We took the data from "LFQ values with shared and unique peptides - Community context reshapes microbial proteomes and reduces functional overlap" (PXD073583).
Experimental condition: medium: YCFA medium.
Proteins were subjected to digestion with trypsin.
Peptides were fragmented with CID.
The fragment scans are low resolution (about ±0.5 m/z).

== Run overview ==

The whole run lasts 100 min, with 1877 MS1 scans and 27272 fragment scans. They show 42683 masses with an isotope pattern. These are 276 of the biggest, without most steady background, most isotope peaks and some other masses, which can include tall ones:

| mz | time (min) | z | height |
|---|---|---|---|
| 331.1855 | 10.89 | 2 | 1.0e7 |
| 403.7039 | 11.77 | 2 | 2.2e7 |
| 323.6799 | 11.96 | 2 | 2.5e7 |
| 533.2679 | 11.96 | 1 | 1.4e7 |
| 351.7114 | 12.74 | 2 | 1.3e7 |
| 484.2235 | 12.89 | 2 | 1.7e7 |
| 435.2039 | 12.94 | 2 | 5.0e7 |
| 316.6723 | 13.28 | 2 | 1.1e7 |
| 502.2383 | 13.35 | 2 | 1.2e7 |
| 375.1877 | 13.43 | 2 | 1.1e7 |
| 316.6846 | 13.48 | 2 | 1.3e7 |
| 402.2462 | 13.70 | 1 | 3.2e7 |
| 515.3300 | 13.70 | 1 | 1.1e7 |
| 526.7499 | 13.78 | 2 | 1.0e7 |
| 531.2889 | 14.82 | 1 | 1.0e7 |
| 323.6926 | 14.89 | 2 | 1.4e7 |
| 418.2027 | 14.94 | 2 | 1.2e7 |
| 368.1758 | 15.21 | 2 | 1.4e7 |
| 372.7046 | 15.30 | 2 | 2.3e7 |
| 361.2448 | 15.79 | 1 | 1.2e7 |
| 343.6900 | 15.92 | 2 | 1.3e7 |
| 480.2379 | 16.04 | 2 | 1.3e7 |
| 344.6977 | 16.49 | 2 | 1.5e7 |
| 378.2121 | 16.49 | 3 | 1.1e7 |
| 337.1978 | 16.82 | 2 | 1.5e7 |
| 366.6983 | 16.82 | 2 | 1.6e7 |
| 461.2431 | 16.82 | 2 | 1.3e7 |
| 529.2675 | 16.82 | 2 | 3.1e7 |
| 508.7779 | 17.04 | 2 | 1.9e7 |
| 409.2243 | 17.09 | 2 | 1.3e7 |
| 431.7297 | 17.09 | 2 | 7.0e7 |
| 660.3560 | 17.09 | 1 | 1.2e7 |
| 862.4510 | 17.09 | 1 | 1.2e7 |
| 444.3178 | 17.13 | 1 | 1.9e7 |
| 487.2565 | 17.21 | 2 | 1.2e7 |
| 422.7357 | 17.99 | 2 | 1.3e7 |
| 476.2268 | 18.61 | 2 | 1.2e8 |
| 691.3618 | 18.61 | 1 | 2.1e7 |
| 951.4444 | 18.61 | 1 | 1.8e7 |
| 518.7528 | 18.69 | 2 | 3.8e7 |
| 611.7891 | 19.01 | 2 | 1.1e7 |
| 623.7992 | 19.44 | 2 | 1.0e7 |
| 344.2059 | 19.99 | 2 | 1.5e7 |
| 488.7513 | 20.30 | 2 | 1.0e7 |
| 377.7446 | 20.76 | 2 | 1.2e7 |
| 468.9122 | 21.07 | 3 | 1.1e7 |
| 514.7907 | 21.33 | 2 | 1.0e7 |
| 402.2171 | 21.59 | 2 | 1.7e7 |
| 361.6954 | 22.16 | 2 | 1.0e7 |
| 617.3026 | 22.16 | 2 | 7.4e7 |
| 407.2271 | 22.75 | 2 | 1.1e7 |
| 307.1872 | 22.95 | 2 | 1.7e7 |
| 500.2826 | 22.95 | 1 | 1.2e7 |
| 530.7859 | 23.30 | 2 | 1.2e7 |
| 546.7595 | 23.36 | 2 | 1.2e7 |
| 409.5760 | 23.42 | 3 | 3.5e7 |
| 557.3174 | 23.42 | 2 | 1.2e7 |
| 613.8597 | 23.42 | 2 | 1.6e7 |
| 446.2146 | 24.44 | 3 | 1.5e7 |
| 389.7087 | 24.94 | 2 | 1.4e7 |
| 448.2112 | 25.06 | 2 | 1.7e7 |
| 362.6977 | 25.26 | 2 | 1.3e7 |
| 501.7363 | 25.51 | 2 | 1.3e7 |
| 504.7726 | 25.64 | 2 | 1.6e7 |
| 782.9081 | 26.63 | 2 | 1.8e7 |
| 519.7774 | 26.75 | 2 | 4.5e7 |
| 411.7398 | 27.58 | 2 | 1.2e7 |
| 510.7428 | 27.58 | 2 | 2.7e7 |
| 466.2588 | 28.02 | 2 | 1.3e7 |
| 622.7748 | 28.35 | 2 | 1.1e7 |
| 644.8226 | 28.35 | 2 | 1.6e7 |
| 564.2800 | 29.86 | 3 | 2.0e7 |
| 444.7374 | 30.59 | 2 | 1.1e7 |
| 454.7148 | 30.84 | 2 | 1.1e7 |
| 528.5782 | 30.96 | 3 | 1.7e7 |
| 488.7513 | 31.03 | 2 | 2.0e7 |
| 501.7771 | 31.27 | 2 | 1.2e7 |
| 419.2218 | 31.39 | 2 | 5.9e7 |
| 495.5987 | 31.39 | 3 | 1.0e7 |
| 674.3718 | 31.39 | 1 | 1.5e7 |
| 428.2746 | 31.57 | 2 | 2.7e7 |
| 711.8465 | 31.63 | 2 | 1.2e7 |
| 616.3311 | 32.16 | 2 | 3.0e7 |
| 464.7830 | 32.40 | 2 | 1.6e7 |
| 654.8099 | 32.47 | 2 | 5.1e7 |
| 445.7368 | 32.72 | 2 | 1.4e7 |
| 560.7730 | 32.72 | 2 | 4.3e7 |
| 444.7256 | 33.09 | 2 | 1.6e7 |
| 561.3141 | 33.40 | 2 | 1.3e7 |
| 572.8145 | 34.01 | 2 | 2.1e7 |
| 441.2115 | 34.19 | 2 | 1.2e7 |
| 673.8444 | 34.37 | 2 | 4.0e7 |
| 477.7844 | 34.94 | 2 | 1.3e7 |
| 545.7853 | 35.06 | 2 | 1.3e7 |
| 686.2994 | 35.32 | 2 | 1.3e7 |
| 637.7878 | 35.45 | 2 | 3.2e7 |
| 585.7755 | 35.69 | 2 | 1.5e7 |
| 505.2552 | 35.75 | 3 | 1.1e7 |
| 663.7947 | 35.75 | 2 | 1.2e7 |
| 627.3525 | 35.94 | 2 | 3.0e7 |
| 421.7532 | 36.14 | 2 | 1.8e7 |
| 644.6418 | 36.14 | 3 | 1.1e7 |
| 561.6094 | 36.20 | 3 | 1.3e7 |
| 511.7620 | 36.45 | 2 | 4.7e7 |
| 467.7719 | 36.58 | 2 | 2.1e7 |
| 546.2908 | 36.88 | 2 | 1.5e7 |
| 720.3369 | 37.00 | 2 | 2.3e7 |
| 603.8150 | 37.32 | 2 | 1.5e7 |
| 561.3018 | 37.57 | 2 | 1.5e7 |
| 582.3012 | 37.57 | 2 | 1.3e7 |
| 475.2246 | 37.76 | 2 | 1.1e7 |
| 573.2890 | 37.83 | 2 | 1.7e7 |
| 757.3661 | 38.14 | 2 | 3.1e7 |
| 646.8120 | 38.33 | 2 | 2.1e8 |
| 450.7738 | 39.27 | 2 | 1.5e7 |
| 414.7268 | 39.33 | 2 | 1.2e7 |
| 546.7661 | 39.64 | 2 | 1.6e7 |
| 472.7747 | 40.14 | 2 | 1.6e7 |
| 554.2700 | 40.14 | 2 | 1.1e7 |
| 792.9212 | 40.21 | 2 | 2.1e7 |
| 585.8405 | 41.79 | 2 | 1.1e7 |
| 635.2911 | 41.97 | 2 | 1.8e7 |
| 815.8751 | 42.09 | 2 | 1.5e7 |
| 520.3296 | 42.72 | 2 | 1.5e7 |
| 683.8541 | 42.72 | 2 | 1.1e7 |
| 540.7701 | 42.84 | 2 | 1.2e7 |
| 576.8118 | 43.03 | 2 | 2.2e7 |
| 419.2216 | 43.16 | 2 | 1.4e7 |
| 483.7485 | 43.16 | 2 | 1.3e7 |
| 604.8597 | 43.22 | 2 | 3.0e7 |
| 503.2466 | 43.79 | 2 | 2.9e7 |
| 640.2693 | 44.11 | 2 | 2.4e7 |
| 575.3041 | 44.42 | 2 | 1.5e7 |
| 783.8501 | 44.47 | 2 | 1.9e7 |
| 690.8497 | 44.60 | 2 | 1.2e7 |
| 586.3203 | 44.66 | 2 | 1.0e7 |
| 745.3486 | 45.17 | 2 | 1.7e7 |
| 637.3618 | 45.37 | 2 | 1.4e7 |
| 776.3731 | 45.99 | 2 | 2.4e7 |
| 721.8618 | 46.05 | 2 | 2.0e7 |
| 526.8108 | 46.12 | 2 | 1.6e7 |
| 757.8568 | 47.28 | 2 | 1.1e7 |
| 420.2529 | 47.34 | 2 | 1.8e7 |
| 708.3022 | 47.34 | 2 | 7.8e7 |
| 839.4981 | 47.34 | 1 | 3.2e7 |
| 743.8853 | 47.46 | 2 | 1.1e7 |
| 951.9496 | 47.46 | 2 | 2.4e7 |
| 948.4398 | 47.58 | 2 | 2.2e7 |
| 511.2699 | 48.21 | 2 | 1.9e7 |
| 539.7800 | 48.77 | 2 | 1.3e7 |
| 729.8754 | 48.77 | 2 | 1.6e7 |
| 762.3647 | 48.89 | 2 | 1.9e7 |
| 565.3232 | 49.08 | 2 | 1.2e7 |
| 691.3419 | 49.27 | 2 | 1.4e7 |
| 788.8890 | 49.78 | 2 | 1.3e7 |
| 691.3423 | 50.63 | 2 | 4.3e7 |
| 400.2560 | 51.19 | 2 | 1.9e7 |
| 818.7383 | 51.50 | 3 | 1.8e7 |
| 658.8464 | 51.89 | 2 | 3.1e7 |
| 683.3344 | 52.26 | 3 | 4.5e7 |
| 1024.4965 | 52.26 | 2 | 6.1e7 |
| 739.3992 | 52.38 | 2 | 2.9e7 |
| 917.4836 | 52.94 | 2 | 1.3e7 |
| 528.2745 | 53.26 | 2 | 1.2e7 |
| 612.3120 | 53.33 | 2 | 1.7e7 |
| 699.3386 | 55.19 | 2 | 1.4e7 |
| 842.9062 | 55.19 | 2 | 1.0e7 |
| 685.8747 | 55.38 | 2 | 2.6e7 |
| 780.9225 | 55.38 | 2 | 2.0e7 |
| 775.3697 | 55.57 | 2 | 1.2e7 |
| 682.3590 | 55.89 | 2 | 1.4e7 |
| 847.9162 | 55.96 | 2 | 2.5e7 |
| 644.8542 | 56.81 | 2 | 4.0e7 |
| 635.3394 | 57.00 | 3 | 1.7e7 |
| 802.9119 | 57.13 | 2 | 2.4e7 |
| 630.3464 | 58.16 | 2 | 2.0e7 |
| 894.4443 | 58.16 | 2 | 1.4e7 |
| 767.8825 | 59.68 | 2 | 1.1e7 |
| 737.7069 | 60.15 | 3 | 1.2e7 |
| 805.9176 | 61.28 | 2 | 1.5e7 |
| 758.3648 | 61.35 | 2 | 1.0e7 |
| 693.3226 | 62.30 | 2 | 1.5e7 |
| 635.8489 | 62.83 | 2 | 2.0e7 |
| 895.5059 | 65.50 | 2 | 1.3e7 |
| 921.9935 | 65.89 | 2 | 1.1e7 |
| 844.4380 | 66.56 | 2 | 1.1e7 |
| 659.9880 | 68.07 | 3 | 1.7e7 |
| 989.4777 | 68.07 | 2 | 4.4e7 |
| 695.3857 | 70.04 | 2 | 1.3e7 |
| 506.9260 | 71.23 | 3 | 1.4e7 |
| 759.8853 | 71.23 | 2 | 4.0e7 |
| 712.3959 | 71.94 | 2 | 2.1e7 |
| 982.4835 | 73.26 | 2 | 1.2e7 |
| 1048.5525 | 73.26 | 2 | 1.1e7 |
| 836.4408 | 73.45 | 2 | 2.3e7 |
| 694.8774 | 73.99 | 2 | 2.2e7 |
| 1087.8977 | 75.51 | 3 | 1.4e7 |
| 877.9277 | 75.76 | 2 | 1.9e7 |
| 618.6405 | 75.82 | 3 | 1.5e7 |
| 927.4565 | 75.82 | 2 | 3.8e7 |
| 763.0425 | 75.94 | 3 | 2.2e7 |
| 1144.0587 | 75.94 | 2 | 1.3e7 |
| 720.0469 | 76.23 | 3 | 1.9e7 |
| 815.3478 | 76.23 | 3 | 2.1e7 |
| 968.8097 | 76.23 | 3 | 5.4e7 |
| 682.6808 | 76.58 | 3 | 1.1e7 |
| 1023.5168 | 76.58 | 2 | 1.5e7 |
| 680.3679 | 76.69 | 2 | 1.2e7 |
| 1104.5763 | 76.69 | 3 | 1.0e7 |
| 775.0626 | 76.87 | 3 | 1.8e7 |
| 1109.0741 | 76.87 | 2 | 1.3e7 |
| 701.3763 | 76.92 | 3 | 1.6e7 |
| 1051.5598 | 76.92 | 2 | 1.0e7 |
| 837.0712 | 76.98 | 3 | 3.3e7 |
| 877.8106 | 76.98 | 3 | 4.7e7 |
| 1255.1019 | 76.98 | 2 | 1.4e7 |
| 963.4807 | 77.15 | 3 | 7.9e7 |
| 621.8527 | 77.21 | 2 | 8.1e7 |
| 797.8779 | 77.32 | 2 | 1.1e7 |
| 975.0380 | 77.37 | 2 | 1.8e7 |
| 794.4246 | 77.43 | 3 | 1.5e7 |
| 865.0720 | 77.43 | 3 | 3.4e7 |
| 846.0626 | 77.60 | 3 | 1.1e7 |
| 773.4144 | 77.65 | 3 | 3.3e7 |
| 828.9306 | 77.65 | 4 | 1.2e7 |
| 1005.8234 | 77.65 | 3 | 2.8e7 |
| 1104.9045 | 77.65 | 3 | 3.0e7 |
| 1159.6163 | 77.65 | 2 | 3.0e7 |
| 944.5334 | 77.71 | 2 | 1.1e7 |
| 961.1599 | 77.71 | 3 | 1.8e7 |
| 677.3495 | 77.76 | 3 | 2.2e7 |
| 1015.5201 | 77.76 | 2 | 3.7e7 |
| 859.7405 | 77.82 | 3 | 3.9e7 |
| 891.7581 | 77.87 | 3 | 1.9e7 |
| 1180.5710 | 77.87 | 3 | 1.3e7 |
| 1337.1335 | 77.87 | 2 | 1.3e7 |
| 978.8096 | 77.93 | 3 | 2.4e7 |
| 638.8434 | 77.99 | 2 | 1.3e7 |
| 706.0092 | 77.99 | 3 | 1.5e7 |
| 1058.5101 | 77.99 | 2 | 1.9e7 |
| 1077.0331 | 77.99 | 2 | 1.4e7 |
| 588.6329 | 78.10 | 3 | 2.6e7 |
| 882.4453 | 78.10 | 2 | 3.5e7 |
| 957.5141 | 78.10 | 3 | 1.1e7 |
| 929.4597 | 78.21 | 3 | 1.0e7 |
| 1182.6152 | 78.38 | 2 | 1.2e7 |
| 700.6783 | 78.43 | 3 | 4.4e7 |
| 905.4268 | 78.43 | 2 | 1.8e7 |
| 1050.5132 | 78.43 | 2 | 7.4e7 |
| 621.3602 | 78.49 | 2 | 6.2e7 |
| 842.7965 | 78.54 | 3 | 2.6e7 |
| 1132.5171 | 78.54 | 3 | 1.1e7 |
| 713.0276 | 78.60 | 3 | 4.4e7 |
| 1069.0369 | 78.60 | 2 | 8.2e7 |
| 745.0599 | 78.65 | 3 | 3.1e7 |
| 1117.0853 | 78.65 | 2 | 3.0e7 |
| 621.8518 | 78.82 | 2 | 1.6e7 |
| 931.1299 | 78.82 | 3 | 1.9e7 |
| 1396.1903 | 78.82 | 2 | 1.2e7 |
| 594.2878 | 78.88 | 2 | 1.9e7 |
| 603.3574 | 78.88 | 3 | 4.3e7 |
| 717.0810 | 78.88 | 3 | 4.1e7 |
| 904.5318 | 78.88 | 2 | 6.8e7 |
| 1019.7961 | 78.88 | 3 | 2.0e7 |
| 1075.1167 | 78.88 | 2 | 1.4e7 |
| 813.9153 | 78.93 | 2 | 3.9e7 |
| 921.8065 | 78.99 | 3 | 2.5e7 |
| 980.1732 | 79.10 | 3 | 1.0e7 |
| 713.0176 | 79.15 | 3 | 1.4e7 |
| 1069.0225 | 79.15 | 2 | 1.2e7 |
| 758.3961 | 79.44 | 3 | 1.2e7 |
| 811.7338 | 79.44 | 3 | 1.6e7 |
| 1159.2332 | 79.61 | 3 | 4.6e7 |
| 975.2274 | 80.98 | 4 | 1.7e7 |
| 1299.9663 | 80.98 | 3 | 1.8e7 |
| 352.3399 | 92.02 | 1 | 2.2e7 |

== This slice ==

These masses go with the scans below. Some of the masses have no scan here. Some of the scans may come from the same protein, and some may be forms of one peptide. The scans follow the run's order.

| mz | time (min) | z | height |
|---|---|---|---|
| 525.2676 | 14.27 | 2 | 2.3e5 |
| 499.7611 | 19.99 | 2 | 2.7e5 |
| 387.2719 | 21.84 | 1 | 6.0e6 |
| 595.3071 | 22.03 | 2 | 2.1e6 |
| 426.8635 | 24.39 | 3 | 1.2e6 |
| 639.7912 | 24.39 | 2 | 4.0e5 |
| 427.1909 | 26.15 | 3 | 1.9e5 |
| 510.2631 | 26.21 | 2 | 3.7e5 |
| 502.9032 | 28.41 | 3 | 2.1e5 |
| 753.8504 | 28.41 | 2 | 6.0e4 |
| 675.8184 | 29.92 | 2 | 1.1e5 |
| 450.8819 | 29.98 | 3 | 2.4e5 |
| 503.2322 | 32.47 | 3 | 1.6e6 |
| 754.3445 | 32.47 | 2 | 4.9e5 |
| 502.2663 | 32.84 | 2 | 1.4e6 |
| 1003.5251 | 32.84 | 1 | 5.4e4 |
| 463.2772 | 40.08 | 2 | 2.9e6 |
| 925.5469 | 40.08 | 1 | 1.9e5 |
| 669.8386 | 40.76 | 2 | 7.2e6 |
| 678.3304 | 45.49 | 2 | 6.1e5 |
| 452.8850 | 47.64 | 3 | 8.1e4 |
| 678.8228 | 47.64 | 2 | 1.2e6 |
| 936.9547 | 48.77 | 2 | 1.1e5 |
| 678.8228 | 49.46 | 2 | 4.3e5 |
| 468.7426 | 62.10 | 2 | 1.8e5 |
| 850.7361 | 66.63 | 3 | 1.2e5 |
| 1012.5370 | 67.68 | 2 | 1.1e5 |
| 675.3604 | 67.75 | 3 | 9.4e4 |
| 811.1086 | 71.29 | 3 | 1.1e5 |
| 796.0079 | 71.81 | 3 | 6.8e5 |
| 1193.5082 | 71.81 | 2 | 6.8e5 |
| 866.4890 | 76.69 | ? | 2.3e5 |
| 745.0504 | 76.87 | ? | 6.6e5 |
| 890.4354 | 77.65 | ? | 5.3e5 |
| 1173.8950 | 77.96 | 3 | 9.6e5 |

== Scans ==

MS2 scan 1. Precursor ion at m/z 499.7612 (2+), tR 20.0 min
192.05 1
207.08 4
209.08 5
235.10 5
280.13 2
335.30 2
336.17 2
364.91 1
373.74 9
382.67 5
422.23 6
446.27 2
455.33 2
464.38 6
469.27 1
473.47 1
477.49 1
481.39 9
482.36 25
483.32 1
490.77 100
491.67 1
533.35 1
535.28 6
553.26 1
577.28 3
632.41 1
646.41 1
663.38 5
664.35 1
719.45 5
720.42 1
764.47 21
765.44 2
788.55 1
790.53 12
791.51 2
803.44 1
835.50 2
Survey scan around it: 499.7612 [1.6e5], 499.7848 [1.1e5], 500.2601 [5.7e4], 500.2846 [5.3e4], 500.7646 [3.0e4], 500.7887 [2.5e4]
Identified fragments:
y4+ 422.23
y5+ 535.28
y6+ 663.38
y7+ 764.47
y7++ 382.67
y8+ 835.50
b2+ 235.10
b4+ 464.38
b5+ 577.28
y7-H2O++ 373.74
a2+ 207.08
precursor-H2O++ 490.77
What it could be:
- YATQISTSK, 99%

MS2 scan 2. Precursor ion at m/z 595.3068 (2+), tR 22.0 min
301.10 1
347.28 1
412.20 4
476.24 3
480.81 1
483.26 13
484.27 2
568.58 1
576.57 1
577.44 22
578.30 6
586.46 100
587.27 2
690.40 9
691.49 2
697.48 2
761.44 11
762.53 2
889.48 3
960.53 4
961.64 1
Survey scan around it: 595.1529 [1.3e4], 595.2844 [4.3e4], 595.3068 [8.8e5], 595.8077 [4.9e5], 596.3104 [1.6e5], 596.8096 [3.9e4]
Identified fragments:
y3+ 347.28
y4+ 476.24
y5+ 577.44
y6+ 690.40
y7+ 761.44
y8+ 889.48
y9+ 960.53
b4-NH3+ 412.20
b5-NH3+ 483.26
b7-NH3+ 697.48
precursor-H2O++ 586.46
b5-NH3+ isotope 484.27
y5+ isotope 578.30
y6+ isotope 691.49
y7+ isotope 762.53
y9+ isotope 961.64
What it could be:
- QTAQALTEAEK, 99%

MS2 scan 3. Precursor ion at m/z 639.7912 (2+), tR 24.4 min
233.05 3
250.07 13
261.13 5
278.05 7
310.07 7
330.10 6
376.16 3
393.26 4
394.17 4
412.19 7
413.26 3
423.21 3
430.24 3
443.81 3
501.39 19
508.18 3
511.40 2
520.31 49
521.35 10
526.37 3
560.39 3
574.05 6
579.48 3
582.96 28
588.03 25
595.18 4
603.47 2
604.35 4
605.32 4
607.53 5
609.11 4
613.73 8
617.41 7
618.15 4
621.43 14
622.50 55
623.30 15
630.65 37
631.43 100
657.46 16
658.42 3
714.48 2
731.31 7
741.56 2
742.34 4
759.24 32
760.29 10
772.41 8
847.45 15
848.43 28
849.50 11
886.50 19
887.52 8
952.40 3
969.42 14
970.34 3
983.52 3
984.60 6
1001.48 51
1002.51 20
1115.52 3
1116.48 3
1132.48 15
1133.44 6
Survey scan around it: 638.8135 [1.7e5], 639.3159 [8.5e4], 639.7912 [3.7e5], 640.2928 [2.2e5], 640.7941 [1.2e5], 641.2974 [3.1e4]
Identified fragments:
y2+ 310.07
y3+ 423.21
y4+ 520.31
y5+ 657.46
y6+ 772.41
y7+ 886.50
y7++ 443.81
y8+ 1001.48
y8++ 501.39
y9++ 582.96
b2+ 278.05
b3+ 393.26
b6+ 759.24
b8+ 969.42
b9+ 1132.48
y8-H2O+ 983.52
b2-NH3+ 261.13
b3-NH3+ 376.16
b5-H2O+ 604.35
b6-NH3+ 742.34
b8-NH3+ 952.40
b9-NH3+ 1115.52
a2+ 250.07
a6+ 731.31
precursor-H2O++ 630.65
y4+ isotope 521.35
y5+ isotope 658.42
b6+ isotope 760.29
y7+ isotope 887.52
b8+ isotope 970.34
y8+ isotope 1002.51
b9+ isotope 1133.44
What it could be:
- NYDNDHPIYK, 99%

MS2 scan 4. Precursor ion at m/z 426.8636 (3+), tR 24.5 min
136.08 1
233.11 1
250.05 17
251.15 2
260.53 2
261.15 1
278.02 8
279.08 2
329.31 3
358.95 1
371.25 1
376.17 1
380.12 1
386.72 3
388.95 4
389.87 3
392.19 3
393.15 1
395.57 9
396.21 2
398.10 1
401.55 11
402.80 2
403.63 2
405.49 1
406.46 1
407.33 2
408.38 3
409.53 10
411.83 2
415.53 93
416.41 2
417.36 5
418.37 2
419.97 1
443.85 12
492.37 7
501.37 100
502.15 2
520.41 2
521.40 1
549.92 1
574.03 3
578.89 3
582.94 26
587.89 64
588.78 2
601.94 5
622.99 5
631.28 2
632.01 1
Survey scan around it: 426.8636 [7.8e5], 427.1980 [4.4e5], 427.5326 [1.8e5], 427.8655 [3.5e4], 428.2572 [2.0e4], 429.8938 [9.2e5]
The same neutral mass as scan 3, in a different charge state and at about the same time. The peaks in common include that scan's b2+, y4+, y7++, y8++ and y9++.
Identified fragments:
y4+ 520.41
y5++ 329.31
y6++ 386.72
y7++ 443.85
y8++ 501.37
y9++ 582.94
b2+ 278.02
a2+ 250.05
What it could be:
- NYDNDHPIYK, 99%

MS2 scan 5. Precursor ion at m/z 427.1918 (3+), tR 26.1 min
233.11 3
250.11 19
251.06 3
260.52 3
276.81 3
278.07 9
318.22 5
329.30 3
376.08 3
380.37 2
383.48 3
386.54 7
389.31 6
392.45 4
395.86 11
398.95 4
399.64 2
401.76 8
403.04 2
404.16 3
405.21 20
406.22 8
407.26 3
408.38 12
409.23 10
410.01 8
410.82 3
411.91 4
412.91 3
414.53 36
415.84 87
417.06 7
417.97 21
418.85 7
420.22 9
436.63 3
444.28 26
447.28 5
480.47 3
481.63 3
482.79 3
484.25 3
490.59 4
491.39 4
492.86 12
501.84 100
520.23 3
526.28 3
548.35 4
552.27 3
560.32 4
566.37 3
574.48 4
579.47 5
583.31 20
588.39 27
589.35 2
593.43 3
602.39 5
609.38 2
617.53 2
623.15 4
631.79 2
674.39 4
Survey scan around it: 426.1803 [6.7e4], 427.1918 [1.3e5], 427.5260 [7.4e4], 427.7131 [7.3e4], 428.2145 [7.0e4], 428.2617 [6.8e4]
Relative to scan 4, this peptide measures about 0.98 Da heavier. The peaks in common include scan 4's b2+, y4+, y7++, y8++ and y9++.
Identified fragments:
y4+ 520.23
y7++ 444.28
y8++ 501.84
y9++ 583.31
b2+ 278.07
b5+ 623.15
y3-H2O+ 405.21
y8-H2O++ 492.86
b7-H2O++ 420.22
a2+ 250.11
What it could be:
- NYDN[Deamidated]DHPIYK, 98%

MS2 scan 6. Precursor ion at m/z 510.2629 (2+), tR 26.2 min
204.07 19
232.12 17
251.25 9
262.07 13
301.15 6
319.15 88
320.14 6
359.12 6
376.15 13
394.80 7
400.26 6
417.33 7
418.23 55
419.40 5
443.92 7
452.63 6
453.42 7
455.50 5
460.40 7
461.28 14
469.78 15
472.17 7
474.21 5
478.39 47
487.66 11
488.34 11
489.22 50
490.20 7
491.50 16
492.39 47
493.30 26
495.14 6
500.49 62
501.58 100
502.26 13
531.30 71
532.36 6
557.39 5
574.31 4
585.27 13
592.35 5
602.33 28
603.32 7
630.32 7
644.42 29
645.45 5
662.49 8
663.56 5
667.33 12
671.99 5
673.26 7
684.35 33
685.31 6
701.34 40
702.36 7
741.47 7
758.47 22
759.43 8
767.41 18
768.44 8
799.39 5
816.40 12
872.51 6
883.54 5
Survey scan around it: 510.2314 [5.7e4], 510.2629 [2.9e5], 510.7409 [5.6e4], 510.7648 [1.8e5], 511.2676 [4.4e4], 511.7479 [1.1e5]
Identified fragments:
y2+ 204.07
y3+ 319.15
y4+ 418.23
y5+ 531.30
y6+ 644.42
y7+ 758.47
y8+ 872.51
b2+ 262.07
b3+ 376.15
b4+ 489.22
b5+ 602.33
b6+ 701.34
b7+ 816.40
y3-H2O+ 301.15
y4-H2O+ 400.26
y7-NH3+ 741.47
b3-NH3+ 359.12
b4-NH3+ 472.17
b5-NH3+ 585.27
b6-NH3+ 684.35
b7-NH3+ 799.39
a5+ 574.31
precursor-H2O++ 501.58
y4+ isotope 419.40
b4+ isotope 490.20
y5+ isotope 532.36
b5+ isotope 603.32
y6+ isotope 645.45
b6-NH3+ isotope 685.31
b6+ isotope 702.36
y7+ isotope 759.43
What it could be:
- M[Oxidation]NNIIVN[Deamidated]GK, 99%

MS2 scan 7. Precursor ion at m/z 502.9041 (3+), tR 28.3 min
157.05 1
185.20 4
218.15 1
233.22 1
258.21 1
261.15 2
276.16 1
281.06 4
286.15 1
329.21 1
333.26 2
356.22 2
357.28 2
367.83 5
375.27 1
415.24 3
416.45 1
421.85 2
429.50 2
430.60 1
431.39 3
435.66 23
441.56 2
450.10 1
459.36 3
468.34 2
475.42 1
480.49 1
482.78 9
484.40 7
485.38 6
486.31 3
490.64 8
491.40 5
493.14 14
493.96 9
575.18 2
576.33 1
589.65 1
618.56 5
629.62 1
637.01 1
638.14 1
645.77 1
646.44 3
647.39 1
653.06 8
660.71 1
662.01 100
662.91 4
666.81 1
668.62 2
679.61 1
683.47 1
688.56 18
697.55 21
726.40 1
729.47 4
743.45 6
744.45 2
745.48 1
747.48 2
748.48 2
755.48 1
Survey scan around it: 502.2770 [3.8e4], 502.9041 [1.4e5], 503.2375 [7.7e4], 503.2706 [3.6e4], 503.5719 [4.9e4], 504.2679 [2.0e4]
Identified fragments:
y5++ 367.83
y11++ 618.56
y12++ 662.01
y13++ 697.55
b2+ 185.20
y12-H2O++ 653.06
y12-H2O+++ 435.66
y13-H2O++ 688.56
What it could be:
- IASGSNGADYHWTK, 98%

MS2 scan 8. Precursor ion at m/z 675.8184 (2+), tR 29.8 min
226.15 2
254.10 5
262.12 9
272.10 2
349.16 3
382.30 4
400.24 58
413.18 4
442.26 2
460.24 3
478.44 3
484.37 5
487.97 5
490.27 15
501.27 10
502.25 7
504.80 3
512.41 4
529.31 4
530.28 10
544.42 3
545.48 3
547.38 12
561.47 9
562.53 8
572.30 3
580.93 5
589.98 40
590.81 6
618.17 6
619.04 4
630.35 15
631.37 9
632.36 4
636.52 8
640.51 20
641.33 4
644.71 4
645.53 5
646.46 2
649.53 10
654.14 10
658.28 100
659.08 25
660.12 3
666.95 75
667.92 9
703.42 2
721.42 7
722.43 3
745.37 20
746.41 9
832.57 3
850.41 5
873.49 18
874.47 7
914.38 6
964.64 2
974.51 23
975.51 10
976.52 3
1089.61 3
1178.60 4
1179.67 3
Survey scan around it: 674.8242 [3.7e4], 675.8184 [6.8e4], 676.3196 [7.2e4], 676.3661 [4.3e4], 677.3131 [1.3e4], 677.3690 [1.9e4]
Identified fragments:
y3+ 501.27
y4+ 630.35
y5+ 745.37
y6+ 873.49
y7+ 974.51
y7++ 487.97
y8++ 561.47
y9+ 1178.60
y9++ 589.98
y10++ 640.51
b7+ 721.42
b8+ 850.41
b5-H2O+ 460.24
b7-H2O+ 703.42
b8-H2O+ 832.57
a4+ 349.16
precursor-H2O++ 666.95
b7+ isotope 722.43
y5+ isotope 746.41
y6+ isotope 874.47
y7+ isotope 975.51
y9+ isotope 1179.67
What it could be:
- ATGFTKDEYYR, 99%

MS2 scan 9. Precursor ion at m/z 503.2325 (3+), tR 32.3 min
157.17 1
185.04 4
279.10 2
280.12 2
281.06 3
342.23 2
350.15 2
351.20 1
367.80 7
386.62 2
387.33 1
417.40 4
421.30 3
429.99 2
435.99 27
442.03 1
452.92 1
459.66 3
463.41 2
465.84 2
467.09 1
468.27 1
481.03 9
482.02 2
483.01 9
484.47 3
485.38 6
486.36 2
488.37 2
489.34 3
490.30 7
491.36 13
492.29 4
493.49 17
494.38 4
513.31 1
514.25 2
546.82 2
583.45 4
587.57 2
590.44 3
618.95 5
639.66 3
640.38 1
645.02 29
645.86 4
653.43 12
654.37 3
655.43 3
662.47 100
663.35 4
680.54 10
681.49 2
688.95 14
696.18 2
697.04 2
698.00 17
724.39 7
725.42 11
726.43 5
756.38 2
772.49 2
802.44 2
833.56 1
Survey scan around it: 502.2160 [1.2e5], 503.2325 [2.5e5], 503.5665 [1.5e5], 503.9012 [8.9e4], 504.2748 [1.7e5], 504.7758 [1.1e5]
Relative to scan 7, the neutral mass is about 0.99 Da heavier. Shared peaks include that scan's b2+, y11++, y12++ and y13++.
Identified fragments:
y8++ 489.34
y9++ 546.82
y10++ 590.44
y11++ 618.95
y12++ 662.47
y13++ 698.00
b2+ 185.04
y12-H2O++ 653.43
y12-H2O+++ 435.99
y13-H2O++ 688.95
What it could be:
- IASGSN[Deamidated]GADYHWTK, 90%

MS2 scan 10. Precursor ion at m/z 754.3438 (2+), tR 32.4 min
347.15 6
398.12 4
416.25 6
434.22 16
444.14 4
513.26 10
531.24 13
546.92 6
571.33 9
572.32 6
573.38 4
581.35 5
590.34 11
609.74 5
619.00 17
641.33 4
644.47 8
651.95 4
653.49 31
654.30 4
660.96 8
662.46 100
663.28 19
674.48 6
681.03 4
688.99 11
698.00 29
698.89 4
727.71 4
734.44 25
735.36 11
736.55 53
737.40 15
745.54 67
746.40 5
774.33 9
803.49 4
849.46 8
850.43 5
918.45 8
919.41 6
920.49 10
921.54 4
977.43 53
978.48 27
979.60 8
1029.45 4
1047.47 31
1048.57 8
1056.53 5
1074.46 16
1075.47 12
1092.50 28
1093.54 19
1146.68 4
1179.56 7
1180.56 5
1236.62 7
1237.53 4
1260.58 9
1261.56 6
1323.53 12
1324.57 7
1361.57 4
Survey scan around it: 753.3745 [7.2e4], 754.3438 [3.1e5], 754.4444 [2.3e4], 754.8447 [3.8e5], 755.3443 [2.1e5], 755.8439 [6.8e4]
Same neutral mass as scan 9, at another charge and at about the same time. The peaks in common include scan 9's y9++, y10++, y11++, y12++ and y13++.
Identified fragments:
y3+ 434.22
y4+ 571.33
y5+ 734.44
y6+ 849.46
y7+ 920.49
y8+ 977.43
y9+ 1092.50
y9++ 546.92
y10+ 1179.56
y10++ 590.34
y11+ 1236.62
y11++ 619.00
y12+ 1323.53
y12++ 662.46
y13++ 698.00
b6+ 531.24
b9+ 774.33
b11+ 1074.46
b12+ 1260.58
b13+ 1361.57
y12-H2O++ 653.49
y13-H2O++ 688.99
b5-H2O+ 398.12
b6-H2O+ 513.26
b8-H2O+ 641.33
b11-H2O+ 1056.53
precursor-H2O++ 745.54
y5+ isotope 735.36
y6+ isotope 850.43
y7+ isotope 921.54
y8+ isotope 978.48
y9+ isotope 1093.54
y10+ isotope 1180.56
y11+ isotope 1237.53
b12+ isotope 1261.56
y12+ isotope 1324.57
What it could be:
- IASGSN[Deamidated]GADYHWTK, 99%

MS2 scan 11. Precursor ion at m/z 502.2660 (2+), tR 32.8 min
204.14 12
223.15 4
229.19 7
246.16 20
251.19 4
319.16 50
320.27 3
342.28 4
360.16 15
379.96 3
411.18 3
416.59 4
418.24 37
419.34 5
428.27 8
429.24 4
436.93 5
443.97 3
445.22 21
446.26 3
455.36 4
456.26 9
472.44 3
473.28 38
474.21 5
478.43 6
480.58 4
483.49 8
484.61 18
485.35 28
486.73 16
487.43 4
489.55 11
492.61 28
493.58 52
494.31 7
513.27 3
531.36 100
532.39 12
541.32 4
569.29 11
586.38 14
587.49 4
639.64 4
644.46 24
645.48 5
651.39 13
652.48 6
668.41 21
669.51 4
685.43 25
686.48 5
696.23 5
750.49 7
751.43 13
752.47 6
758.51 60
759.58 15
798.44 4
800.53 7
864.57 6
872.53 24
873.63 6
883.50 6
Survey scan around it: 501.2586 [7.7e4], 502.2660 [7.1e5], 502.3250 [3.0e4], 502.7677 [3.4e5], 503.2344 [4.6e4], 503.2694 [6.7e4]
Against scan 6, this peptide measures about 15.99 Da lighter. Shared peaks include that scan's y2+, y3+, y4+, y5+, y6+, y7+ and y8+. Moved by the same mass: that scan's b2+ to 246.16, b3+ to 360.16, b4+ to 473.28, b5+ to 586.38, b6+ to 685.43.
Identified fragments:
y2+ 204.14
y3+ 319.16
y4+ 418.24
y5+ 531.36
y6+ 644.46
y7+ 758.51
y8+ 872.53
b2+ 246.16
b3+ 360.16
b4+ 473.28
b5+ 586.38
b6+ 685.43
b7+ 800.53
b2-NH3+ 229.19
b3-H2O+ 342.28
b4-H2O+ 455.36
b4-NH3+ 456.26
b5-NH3+ 569.29
b6-NH3+ 668.41
precursor-H2O++ 493.58
y4+ isotope 419.34
b4+ isotope 474.21
y5+ isotope 532.39
b5+ isotope 587.49
y6+ isotope 645.48
b6-NH3+ isotope 669.51
b6+ isotope 686.48
y7+ isotope 759.58
y8+ isotope 873.63
What it could be:
- MNNIIVN[Deamidated]GK, 99%

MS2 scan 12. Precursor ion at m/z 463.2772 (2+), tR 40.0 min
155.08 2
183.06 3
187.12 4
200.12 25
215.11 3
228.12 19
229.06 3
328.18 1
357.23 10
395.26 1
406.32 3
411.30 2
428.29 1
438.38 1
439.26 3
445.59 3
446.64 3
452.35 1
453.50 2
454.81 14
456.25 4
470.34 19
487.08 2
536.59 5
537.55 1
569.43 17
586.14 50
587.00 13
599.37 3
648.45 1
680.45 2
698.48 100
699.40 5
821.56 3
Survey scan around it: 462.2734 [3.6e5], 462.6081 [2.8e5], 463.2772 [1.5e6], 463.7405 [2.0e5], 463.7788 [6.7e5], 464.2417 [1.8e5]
Identified fragments:
y4+ 470.34
y5+ 569.43
y6+ 698.48
y7++ 406.32
b2+ 228.12
b3+ 357.23
b4+ 456.25
y6-H2O+ 680.45
b4-NH3+ 439.26
a2+ 200.12
y6+ isotope 699.40
What it could be:
- NIEVPVVR, 99%

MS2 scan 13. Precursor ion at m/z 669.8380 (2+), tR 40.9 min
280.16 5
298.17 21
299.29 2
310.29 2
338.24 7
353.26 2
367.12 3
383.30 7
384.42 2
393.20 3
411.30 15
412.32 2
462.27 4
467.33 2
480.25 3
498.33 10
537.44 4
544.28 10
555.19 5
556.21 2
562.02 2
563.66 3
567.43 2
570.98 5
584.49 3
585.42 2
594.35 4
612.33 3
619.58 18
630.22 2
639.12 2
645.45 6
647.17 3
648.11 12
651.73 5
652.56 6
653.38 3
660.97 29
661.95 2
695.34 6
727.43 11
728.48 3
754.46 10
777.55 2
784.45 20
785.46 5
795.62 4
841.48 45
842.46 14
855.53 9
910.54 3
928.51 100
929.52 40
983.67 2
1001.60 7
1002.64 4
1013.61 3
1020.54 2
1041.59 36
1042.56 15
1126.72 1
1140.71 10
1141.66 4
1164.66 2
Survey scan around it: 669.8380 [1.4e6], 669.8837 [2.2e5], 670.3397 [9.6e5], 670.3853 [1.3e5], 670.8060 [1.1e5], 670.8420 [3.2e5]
Identified fragments: no ion series assigned
What it could be: no reliable match

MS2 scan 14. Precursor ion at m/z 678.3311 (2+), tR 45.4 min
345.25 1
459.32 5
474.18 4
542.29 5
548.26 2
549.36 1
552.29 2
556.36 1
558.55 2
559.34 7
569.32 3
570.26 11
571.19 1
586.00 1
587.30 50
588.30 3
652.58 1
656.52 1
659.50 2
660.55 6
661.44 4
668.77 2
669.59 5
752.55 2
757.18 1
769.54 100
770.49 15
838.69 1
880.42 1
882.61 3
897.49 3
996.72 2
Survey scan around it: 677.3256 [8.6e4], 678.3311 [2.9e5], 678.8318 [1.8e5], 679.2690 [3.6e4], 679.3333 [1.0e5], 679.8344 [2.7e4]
Identified fragments:
y4+ 459.32
y7+ 769.54
y8+ 882.61
b4+ 474.18
b5+ 587.30
b8+ 897.49
y7-NH3+ 752.55
b5-H2O+ 569.32
b5-NH3+ 570.26
a5+ 559.34
precursor-H2O++ 669.59
b5-NH3+ isotope 571.19
b5+ isotope 588.30
y7+ isotope 770.49
What it could be:
- DEDNIPNVNGIR, 99%

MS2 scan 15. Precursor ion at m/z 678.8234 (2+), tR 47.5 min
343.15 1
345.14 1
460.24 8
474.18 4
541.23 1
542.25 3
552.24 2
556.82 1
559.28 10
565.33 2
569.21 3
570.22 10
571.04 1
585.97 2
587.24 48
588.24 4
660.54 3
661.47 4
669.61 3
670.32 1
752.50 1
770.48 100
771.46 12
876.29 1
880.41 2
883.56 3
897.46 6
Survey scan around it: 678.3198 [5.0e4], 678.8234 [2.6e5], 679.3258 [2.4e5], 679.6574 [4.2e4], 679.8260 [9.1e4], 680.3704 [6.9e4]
Compared with scan 14, this peptide measures about 0.98 Da heavier. Recurring here: that scan's b4+, b5+ and b8+.
Identified fragments:
y4+ 460.24
y7+ 770.48
y8+ 883.56
b4+ 474.18
b5+ 587.24
b8+ 897.46
y5-NH3+ 542.25
b5-H2O+ 569.21
b5-NH3+ 570.22
b8-NH3+ 880.41
y5+ or a5+ 559.28
b5-NH3+ isotope 571.04
b5+ isotope 588.24
y7+ isotope 771.46
What it could be:
- DEDNIPNVN[Deamidated]GIR, 98%

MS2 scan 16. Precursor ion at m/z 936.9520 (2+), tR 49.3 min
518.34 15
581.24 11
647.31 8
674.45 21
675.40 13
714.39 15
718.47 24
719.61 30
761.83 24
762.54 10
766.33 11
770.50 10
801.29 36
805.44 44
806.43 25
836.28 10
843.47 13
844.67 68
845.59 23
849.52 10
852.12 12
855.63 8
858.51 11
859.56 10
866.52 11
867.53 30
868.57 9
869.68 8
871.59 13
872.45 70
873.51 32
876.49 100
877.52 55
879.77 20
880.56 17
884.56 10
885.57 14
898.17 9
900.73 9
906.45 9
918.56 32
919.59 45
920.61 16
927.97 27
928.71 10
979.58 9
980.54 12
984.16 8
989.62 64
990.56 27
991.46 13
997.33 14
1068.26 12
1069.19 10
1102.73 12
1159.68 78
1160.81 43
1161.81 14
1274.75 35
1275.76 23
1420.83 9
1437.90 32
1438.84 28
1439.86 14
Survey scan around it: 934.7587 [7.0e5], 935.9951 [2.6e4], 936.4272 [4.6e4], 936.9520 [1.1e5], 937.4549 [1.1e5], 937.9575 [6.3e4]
Identified fragments:
y4+ 518.34
y5+ 647.31
y6+ 718.47
y7+ 805.44
y8+ 876.49
y9+ 989.62
y10+ 1102.73
y11+ 1159.68
y12+ 1274.75
y13+ 1437.90
y13++ 719.61
y14++ 801.29
y15++ 844.67
b6+ 714.39
b8+ 884.56
y8-H2O+ 858.51
b5-H2O+ 581.24
b8-H2O+ 866.52
b9-H2O+ 979.58
b9-NH3+ 980.54
precursor-H2O++ 927.97
y7+ isotope 806.43
y8+ isotope 877.52
y9+ isotope 990.56
y11+ isotope 1160.81
y12+ isotope 1275.76
y13+ isotope 1438.84
What it could be:
- NASYYDGLIASAEENKK, 99%

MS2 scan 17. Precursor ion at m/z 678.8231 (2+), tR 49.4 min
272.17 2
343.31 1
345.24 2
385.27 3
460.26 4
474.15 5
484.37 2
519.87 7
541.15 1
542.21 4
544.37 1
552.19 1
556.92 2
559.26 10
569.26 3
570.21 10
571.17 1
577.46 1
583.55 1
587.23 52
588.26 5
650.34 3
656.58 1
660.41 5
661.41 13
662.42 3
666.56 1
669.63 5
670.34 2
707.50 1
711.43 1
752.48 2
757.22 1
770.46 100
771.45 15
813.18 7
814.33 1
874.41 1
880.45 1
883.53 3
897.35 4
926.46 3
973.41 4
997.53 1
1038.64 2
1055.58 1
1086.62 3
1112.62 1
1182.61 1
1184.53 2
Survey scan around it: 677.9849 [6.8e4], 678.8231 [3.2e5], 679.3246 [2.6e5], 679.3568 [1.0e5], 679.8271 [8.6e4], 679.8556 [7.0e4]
The same precursor as scan 15, but 2 min later. The peaks in common include that scan's b4+, b5+, b8+, y4+, y7+ and y8+.
Identified fragments:
y3+ 345.24
y4+ 460.26
y7+ 770.46
y8+ 883.53
b4+ 474.15
b5+ 587.23
b8+ 897.35
y5-NH3+ 542.21
b5-H2O+ 569.26
b5-NH3+ 570.21
y5+ or a5+ 559.26
b5-NH3+ isotope 571.17
b5+ isotope 588.26
y7+ isotope 771.45
What it could be:
- DEDNIPNVN[Deamidated]GIR, 98%

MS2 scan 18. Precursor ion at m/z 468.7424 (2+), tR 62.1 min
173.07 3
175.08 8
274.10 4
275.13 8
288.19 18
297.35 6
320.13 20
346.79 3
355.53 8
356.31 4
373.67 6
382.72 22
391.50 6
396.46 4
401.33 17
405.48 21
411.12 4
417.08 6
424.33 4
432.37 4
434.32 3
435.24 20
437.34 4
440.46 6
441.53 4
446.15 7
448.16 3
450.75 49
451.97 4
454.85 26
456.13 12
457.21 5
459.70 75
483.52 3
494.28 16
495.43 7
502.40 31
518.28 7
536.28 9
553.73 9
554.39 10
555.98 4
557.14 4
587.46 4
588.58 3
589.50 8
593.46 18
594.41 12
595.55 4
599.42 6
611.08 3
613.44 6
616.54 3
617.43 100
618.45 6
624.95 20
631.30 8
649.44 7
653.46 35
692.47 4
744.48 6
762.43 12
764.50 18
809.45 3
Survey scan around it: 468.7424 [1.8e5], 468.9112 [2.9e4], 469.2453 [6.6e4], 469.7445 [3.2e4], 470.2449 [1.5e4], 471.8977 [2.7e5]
Identified fragments:
y1+ 175.08
y2+ 288.19
y3+ 401.33
y4+ 502.40
y5+ 617.43
y6+ 764.50
y6++ 382.72
b2+ 173.07
b3+ 320.13
b4+ 435.24
b5+ 536.28
b6+ 649.44
b7+ 762.43
y5-H2O+ 599.42
b5-H2O+ 518.28
b6-H2O+ 631.30
b7-H2O+ 744.48
precursor-H2O++ 459.70
y5+ isotope 618.45
What it could be:
- DGFDTLLR, 99%

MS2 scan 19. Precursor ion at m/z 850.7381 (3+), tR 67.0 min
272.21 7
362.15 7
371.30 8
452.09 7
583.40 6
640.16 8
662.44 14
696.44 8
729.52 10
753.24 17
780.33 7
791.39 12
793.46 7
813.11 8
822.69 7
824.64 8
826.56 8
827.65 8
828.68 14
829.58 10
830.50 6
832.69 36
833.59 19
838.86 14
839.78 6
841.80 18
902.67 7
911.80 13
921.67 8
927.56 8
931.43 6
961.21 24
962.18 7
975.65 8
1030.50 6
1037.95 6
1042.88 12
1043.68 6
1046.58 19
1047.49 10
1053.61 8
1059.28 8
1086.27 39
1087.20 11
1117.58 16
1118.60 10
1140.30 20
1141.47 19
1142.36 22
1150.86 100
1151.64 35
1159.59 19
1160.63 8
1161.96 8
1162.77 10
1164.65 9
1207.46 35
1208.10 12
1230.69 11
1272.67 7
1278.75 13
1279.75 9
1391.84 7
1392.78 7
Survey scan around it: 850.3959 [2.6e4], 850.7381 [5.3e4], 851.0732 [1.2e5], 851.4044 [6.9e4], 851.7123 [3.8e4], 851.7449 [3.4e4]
Identified fragments:
y2+ 272.21
y3+ 371.30
y5+ 662.44
y6+ 791.39
y9+ 1164.65
y10+ 1278.75
y10++ 640.16
y11+ 1391.84
y11++ 696.44
y12++ 753.24
y15++ 911.80
y16++ 961.21
y17++ 1042.88
y18++ 1086.27
y19++ 1150.86
y20++ 1207.46
b6+ 729.52
b8+ 931.43
b9+ 1046.58
b10+ 1159.59
b11+ 1272.67
b19++ 1140.30
b3-H2O+ 362.15
b7-H2O+ 826.56
b9+ isotope 1047.49
b10+ isotope 1160.63
y10+ isotope 1279.75
y11+ isotope 1392.78
What it could be:
- HLESYVDSDILNDEEEYKVPR, 99%

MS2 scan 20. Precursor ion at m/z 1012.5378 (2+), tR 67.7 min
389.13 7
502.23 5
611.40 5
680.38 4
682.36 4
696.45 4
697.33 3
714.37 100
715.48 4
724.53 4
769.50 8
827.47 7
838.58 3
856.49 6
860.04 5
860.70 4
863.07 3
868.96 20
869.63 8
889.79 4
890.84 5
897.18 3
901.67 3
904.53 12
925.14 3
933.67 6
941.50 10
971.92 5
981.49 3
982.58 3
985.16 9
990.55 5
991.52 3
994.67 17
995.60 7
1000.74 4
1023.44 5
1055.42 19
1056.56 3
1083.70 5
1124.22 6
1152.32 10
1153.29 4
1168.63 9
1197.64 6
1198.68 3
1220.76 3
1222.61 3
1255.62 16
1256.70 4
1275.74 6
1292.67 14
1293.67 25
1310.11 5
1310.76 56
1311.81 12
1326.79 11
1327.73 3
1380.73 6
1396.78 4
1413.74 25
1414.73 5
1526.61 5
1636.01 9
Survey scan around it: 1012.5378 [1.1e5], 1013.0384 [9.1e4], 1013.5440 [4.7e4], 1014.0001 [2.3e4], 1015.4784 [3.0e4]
Identified fragments:
y3+ 389.13
y4+ 502.23
y6+ 714.37
y7+ 827.47
y8+ 941.50
y9+ 1055.42
y10+ 1168.63
y11+ 1255.62
y12+ 1326.79
y13+ 1413.74
y16++ 868.96
y17++ 904.53
b6+ 611.40
b8+ 769.50
b9+ 856.49
b11+ 1083.70
b12+ 1197.64
b13+ 1310.76
b16+ 1636.01
y6-H2O+ 696.45
y13-NH3+ 1396.78
b7-H2O+ 680.38
b9-H2O+ 838.58
b13-H2O+ 1292.67
b13-NH3+ 1293.67
y6+ isotope 715.48
y9+ isotope 1056.56
b12+ isotope 1198.68
y11+ isotope 1256.70
b13+ isotope 1311.81
y12+ isotope 1327.73
y13+ isotope 1414.73
What it could be:
- SEAPLLSASLNNIPDINQK, 99%

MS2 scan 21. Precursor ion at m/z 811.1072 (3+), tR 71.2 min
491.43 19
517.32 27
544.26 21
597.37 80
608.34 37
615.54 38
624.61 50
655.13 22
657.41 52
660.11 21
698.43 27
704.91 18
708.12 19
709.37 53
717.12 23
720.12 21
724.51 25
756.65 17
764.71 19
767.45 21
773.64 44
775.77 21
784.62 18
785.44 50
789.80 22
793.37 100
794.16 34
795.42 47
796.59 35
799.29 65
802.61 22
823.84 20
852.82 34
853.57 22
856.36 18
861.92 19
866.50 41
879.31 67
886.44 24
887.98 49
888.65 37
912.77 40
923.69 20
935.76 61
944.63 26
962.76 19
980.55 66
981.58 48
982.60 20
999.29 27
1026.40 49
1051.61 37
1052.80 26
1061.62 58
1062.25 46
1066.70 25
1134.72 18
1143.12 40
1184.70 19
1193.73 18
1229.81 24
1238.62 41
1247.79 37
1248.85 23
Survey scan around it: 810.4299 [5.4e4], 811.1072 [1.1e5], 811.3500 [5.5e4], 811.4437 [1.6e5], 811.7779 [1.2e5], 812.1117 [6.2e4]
Identified fragments:
y5+ 608.34
y6+ 709.37
y8+ 923.69
y9+ 980.55
y10+ 1051.61
y12+ 1247.79
y12++ 624.61
y13++ 660.11
y14++ 717.12
y15++ 773.64
y16++ 823.84
y18++ 887.98
y19++ 944.63
b5+ 544.26
b6+ 657.41
b8+ 785.44
b9+ 886.44
b12+ 1184.70
b18++ 861.92
b19++ 912.77
b21++ 1026.40
b22++ 1061.62
b23++ 1143.12
b8-H2O+ 767.45
y9+ isotope 981.58
y10+ isotope 1052.80
y12+ isotope 1248.85
What it could be:
- LEETAIGATINAPVAGTITNLAYK, 99%

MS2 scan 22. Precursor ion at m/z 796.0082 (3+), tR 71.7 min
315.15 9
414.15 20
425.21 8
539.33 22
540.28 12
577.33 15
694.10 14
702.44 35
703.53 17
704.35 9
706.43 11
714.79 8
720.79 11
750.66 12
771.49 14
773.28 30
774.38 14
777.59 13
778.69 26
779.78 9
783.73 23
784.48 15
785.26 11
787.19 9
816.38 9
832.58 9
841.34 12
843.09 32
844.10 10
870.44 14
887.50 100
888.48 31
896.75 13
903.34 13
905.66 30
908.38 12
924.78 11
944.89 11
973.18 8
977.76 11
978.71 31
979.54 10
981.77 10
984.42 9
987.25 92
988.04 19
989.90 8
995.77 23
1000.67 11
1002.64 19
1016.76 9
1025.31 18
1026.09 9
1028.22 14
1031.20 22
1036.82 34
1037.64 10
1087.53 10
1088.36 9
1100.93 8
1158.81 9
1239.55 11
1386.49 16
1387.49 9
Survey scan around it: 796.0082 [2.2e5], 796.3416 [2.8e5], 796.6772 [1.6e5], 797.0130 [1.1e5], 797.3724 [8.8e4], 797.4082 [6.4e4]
Identified fragments:
y3+ 425.21
y4+ 539.33
y5+ 702.44
y6+ 773.28
y7+ 887.50
y8+ 1000.67
y13++ 783.73
y14++ 841.34
y15++ 905.66
y16++ 987.25
y17++ 1036.82
y18++ 1100.93
b3+ 315.15
b4+ 414.15
b5+ 577.33
b6+ 706.43
b8+ 908.38
b11+ 1239.55
b12+ 1386.49
b12++ 694.10
b13++ 750.66
b15++ 843.09
b16++ 924.78
b17++ 981.77
b18++ 1025.31
y7-NH3+ 870.44
y5+ isotope 703.53
y6+ isotope 774.38
y7+ isotope 888.48
b12+ isotope 1387.49
What it could be:
- DAQVYEDSSEDFINAYNSYR, 99%

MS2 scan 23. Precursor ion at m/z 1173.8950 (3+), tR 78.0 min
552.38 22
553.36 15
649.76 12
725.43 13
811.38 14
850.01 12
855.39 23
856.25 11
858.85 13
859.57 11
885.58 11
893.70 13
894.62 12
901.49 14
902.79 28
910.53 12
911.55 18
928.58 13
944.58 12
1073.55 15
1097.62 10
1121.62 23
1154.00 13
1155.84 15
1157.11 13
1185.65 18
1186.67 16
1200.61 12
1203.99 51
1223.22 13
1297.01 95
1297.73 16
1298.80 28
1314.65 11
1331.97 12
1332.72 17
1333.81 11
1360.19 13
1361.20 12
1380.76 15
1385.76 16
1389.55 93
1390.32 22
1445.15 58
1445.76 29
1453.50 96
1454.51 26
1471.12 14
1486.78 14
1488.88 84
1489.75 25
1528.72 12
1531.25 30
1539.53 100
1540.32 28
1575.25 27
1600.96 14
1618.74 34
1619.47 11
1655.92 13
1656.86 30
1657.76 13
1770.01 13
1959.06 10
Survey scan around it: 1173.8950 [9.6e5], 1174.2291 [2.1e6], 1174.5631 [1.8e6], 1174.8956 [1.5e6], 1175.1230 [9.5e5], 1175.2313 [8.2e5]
Identified fragments:
y5+ 552.38
y8+ 855.39
y12+ 1298.80
y13+ 1385.76
y14+ 1486.78
y16++ 850.01
y17+ 1770.01
y17++ 885.58
y23++ 1203.99
y24++ 1297.01
y26++ 1389.55
y27++ 1453.50
y28++ 1488.88
y29++ 1539.53
b10+ 928.58
b8-H2O+ 725.43
b10-H2O+ 910.53
b11-NH3+ 1097.62
b18-H2O++ 902.79
b18++ or b10-NH3+ 911.55
y11+ or b12+ 1185.65
b32++ or y31++ 1618.74
y8+ isotope 856.25
What it could be:
- VGQSATAQNAWAYSDLSAVLTSITNDSTDPNGHK, 90%

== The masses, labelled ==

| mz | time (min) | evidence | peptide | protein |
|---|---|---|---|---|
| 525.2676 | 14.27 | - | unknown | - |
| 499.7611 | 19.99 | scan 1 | YATQISTSK | NADPH-dependent FMN reductase (A0A1M5ZDZ4) |
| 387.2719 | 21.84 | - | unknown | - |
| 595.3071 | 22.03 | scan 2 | QTAQALTEAEK | Multidrug efflux pump subunit AcrA (Membrane-fusion protein) (A0A1M5T5S8) |
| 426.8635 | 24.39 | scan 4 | NYDNDHPIYK | non-reducing end alpha-L-arabinofuranosidase (A0A1M5WEP8) |
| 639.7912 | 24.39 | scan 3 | NYDNDHPIYK | non-reducing end alpha-L-arabinofuranosidase (A0A1M5WEP8) |
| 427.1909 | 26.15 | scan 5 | NYDN[Deamidated]DHPIYK | non-reducing end alpha-L-arabinofuranosidase (A0A1M5WEP8) |
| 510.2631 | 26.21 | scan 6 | M[Oxidation]NNIIVN[Deamidated]GK | non-reducing end alpha-L-arabinofuranosidase (A0A1M5WEP8) |
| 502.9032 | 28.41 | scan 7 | IASGSNGADYHWTK | non-reducing end alpha-L-arabinofuranosidase (A0A1M5WEP8) |
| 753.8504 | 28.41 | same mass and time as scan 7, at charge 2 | IASGSNGADYHWTK | non-reducing end alpha-L-arabinofuranosidase (A0A1M5WEP8) |
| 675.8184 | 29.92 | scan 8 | ATGFTKDEYYR | non-reducing end alpha-L-arabinofuranosidase (A0A1M5WEP8) |
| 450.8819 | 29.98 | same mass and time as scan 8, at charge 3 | ATGFTKDEYYR | non-reducing end alpha-L-arabinofuranosidase (A0A1M5WEP8) |
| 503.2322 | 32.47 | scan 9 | IASGSN[Deamidated]GADYHWTK | non-reducing end alpha-L-arabinofuranosidase (A0A1M5WEP8) |
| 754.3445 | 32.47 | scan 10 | IASGSN[Deamidated]GADYHWTK | non-reducing end alpha-L-arabinofuranosidase (A0A1M5WEP8) |
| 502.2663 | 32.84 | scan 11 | MNNIIVN[Deamidated]GK | non-reducing end alpha-L-arabinofuranosidase (A0A1M5WEP8) |
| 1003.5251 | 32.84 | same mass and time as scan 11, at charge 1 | MNNIIVN[Deamidated]GK | non-reducing end alpha-L-arabinofuranosidase (A0A1M5WEP8) |
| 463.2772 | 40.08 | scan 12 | NIEVPVVR | non-reducing end alpha-L-arabinofuranosidase (A0A1M5WEP8) |
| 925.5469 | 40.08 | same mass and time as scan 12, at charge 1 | NIEVPVVR | non-reducing end alpha-L-arabinofuranosidase (A0A1M5WEP8) |
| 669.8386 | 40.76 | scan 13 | unknown | - |
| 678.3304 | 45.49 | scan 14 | DEDNIPNVNGIR | non-reducing end alpha-L-arabinofuranosidase (A0A1M5WEP8) |
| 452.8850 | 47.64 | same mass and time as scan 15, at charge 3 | DEDNIPNVN[Deamidated]GIR | non-reducing end alpha-L-arabinofuranosidase (A0A1M5WEP8) |
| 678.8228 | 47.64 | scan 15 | DEDNIPNVN[Deamidated]GIR | non-reducing end alpha-L-arabinofuranosidase (A0A1M5WEP8) |
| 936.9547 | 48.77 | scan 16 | NASYYDGLIASAEENKK | Multidrug efflux pump subunit AcrA (Membrane-fusion protein) (A0A1M5T5S8) |
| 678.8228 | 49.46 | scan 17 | DEDNIPNVN[Deamidated]GIR | non-reducing end alpha-L-arabinofuranosidase (A0A1M5WEP8) |
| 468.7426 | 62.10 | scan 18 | DGFDTLLR | NADPH-dependent FMN reductase (A0A1M5ZDZ4) |
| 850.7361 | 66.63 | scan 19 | HLESYVDSDILNDEEEYKVPR | non-reducing end alpha-L-arabinofuranosidase (A0A1M5WEP8) |
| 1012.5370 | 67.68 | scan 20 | SEAPLLSASLNNIPDINQK | NADPH-dependent FMN reductase (A0A1M5ZDZ4) |
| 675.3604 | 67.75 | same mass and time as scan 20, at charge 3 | SEAPLLSASLNNIPDINQK | NADPH-dependent FMN reductase (A0A1M5ZDZ4) |
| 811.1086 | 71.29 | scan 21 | LEETAIGATINAPVAGTITNLAYK | Multidrug efflux pump subunit AcrA (Membrane-fusion protein) (A0A1M5T5S8) |
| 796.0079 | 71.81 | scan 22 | DAQVYEDSSEDFINAYNSYR | Multidrug efflux pump subunit AcrA (Membrane-fusion protein) (A0A1M5T5S8) |
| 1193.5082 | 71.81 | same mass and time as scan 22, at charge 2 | DAQVYEDSSEDFINAYNSYR | Multidrug efflux pump subunit AcrA (Membrane-fusion protein) (A0A1M5T5S8) |
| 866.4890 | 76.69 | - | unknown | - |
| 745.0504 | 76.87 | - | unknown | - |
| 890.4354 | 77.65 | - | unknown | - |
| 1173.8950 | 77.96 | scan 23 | VGQSATAQNAWAYSDLSAVLTSITNDSTDPNGHK | Multidrug efflux pump subunit AcrA (Membrane-fusion protein) (A0A1M5T5S8) |

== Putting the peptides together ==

- Scans 1, 18 and 20: 3 peptides of NADPH-dependent FMN reductase (SAMN02745229_02184, A0A1M5ZDZ4, Butyrivibrio fibrisolvens). These scans cover residues 95-103, 169-187 and 257-264 of its 455 residues.
- Scans 2, 16, 21, 22 and 23: 5 peptides of Multidrug efflux pump subunit AcrA (Membrane-fusion protein) (SAMN02745229_00488, A0A1M5T5S8, Butyrivibrio fibrisolvens). These scans cover residues 361-380, 413-440, 472-495 and 532-565 of its 674 residues.
- Scans 3, 4, 5, 6, 7, 8, 9, 10, 11, 12, 14, 15, 17 and 19: 7 peptides of non-reducing end alpha-L-arabinofuranosidase (SAMN02745229_01022, A0A1M5WEP8, Butyrivibrio fibrisolvens). These scans cover residues 1-9, 39-50, 59-66, 199-222, 252-262 and 382-402 of its 495 residues.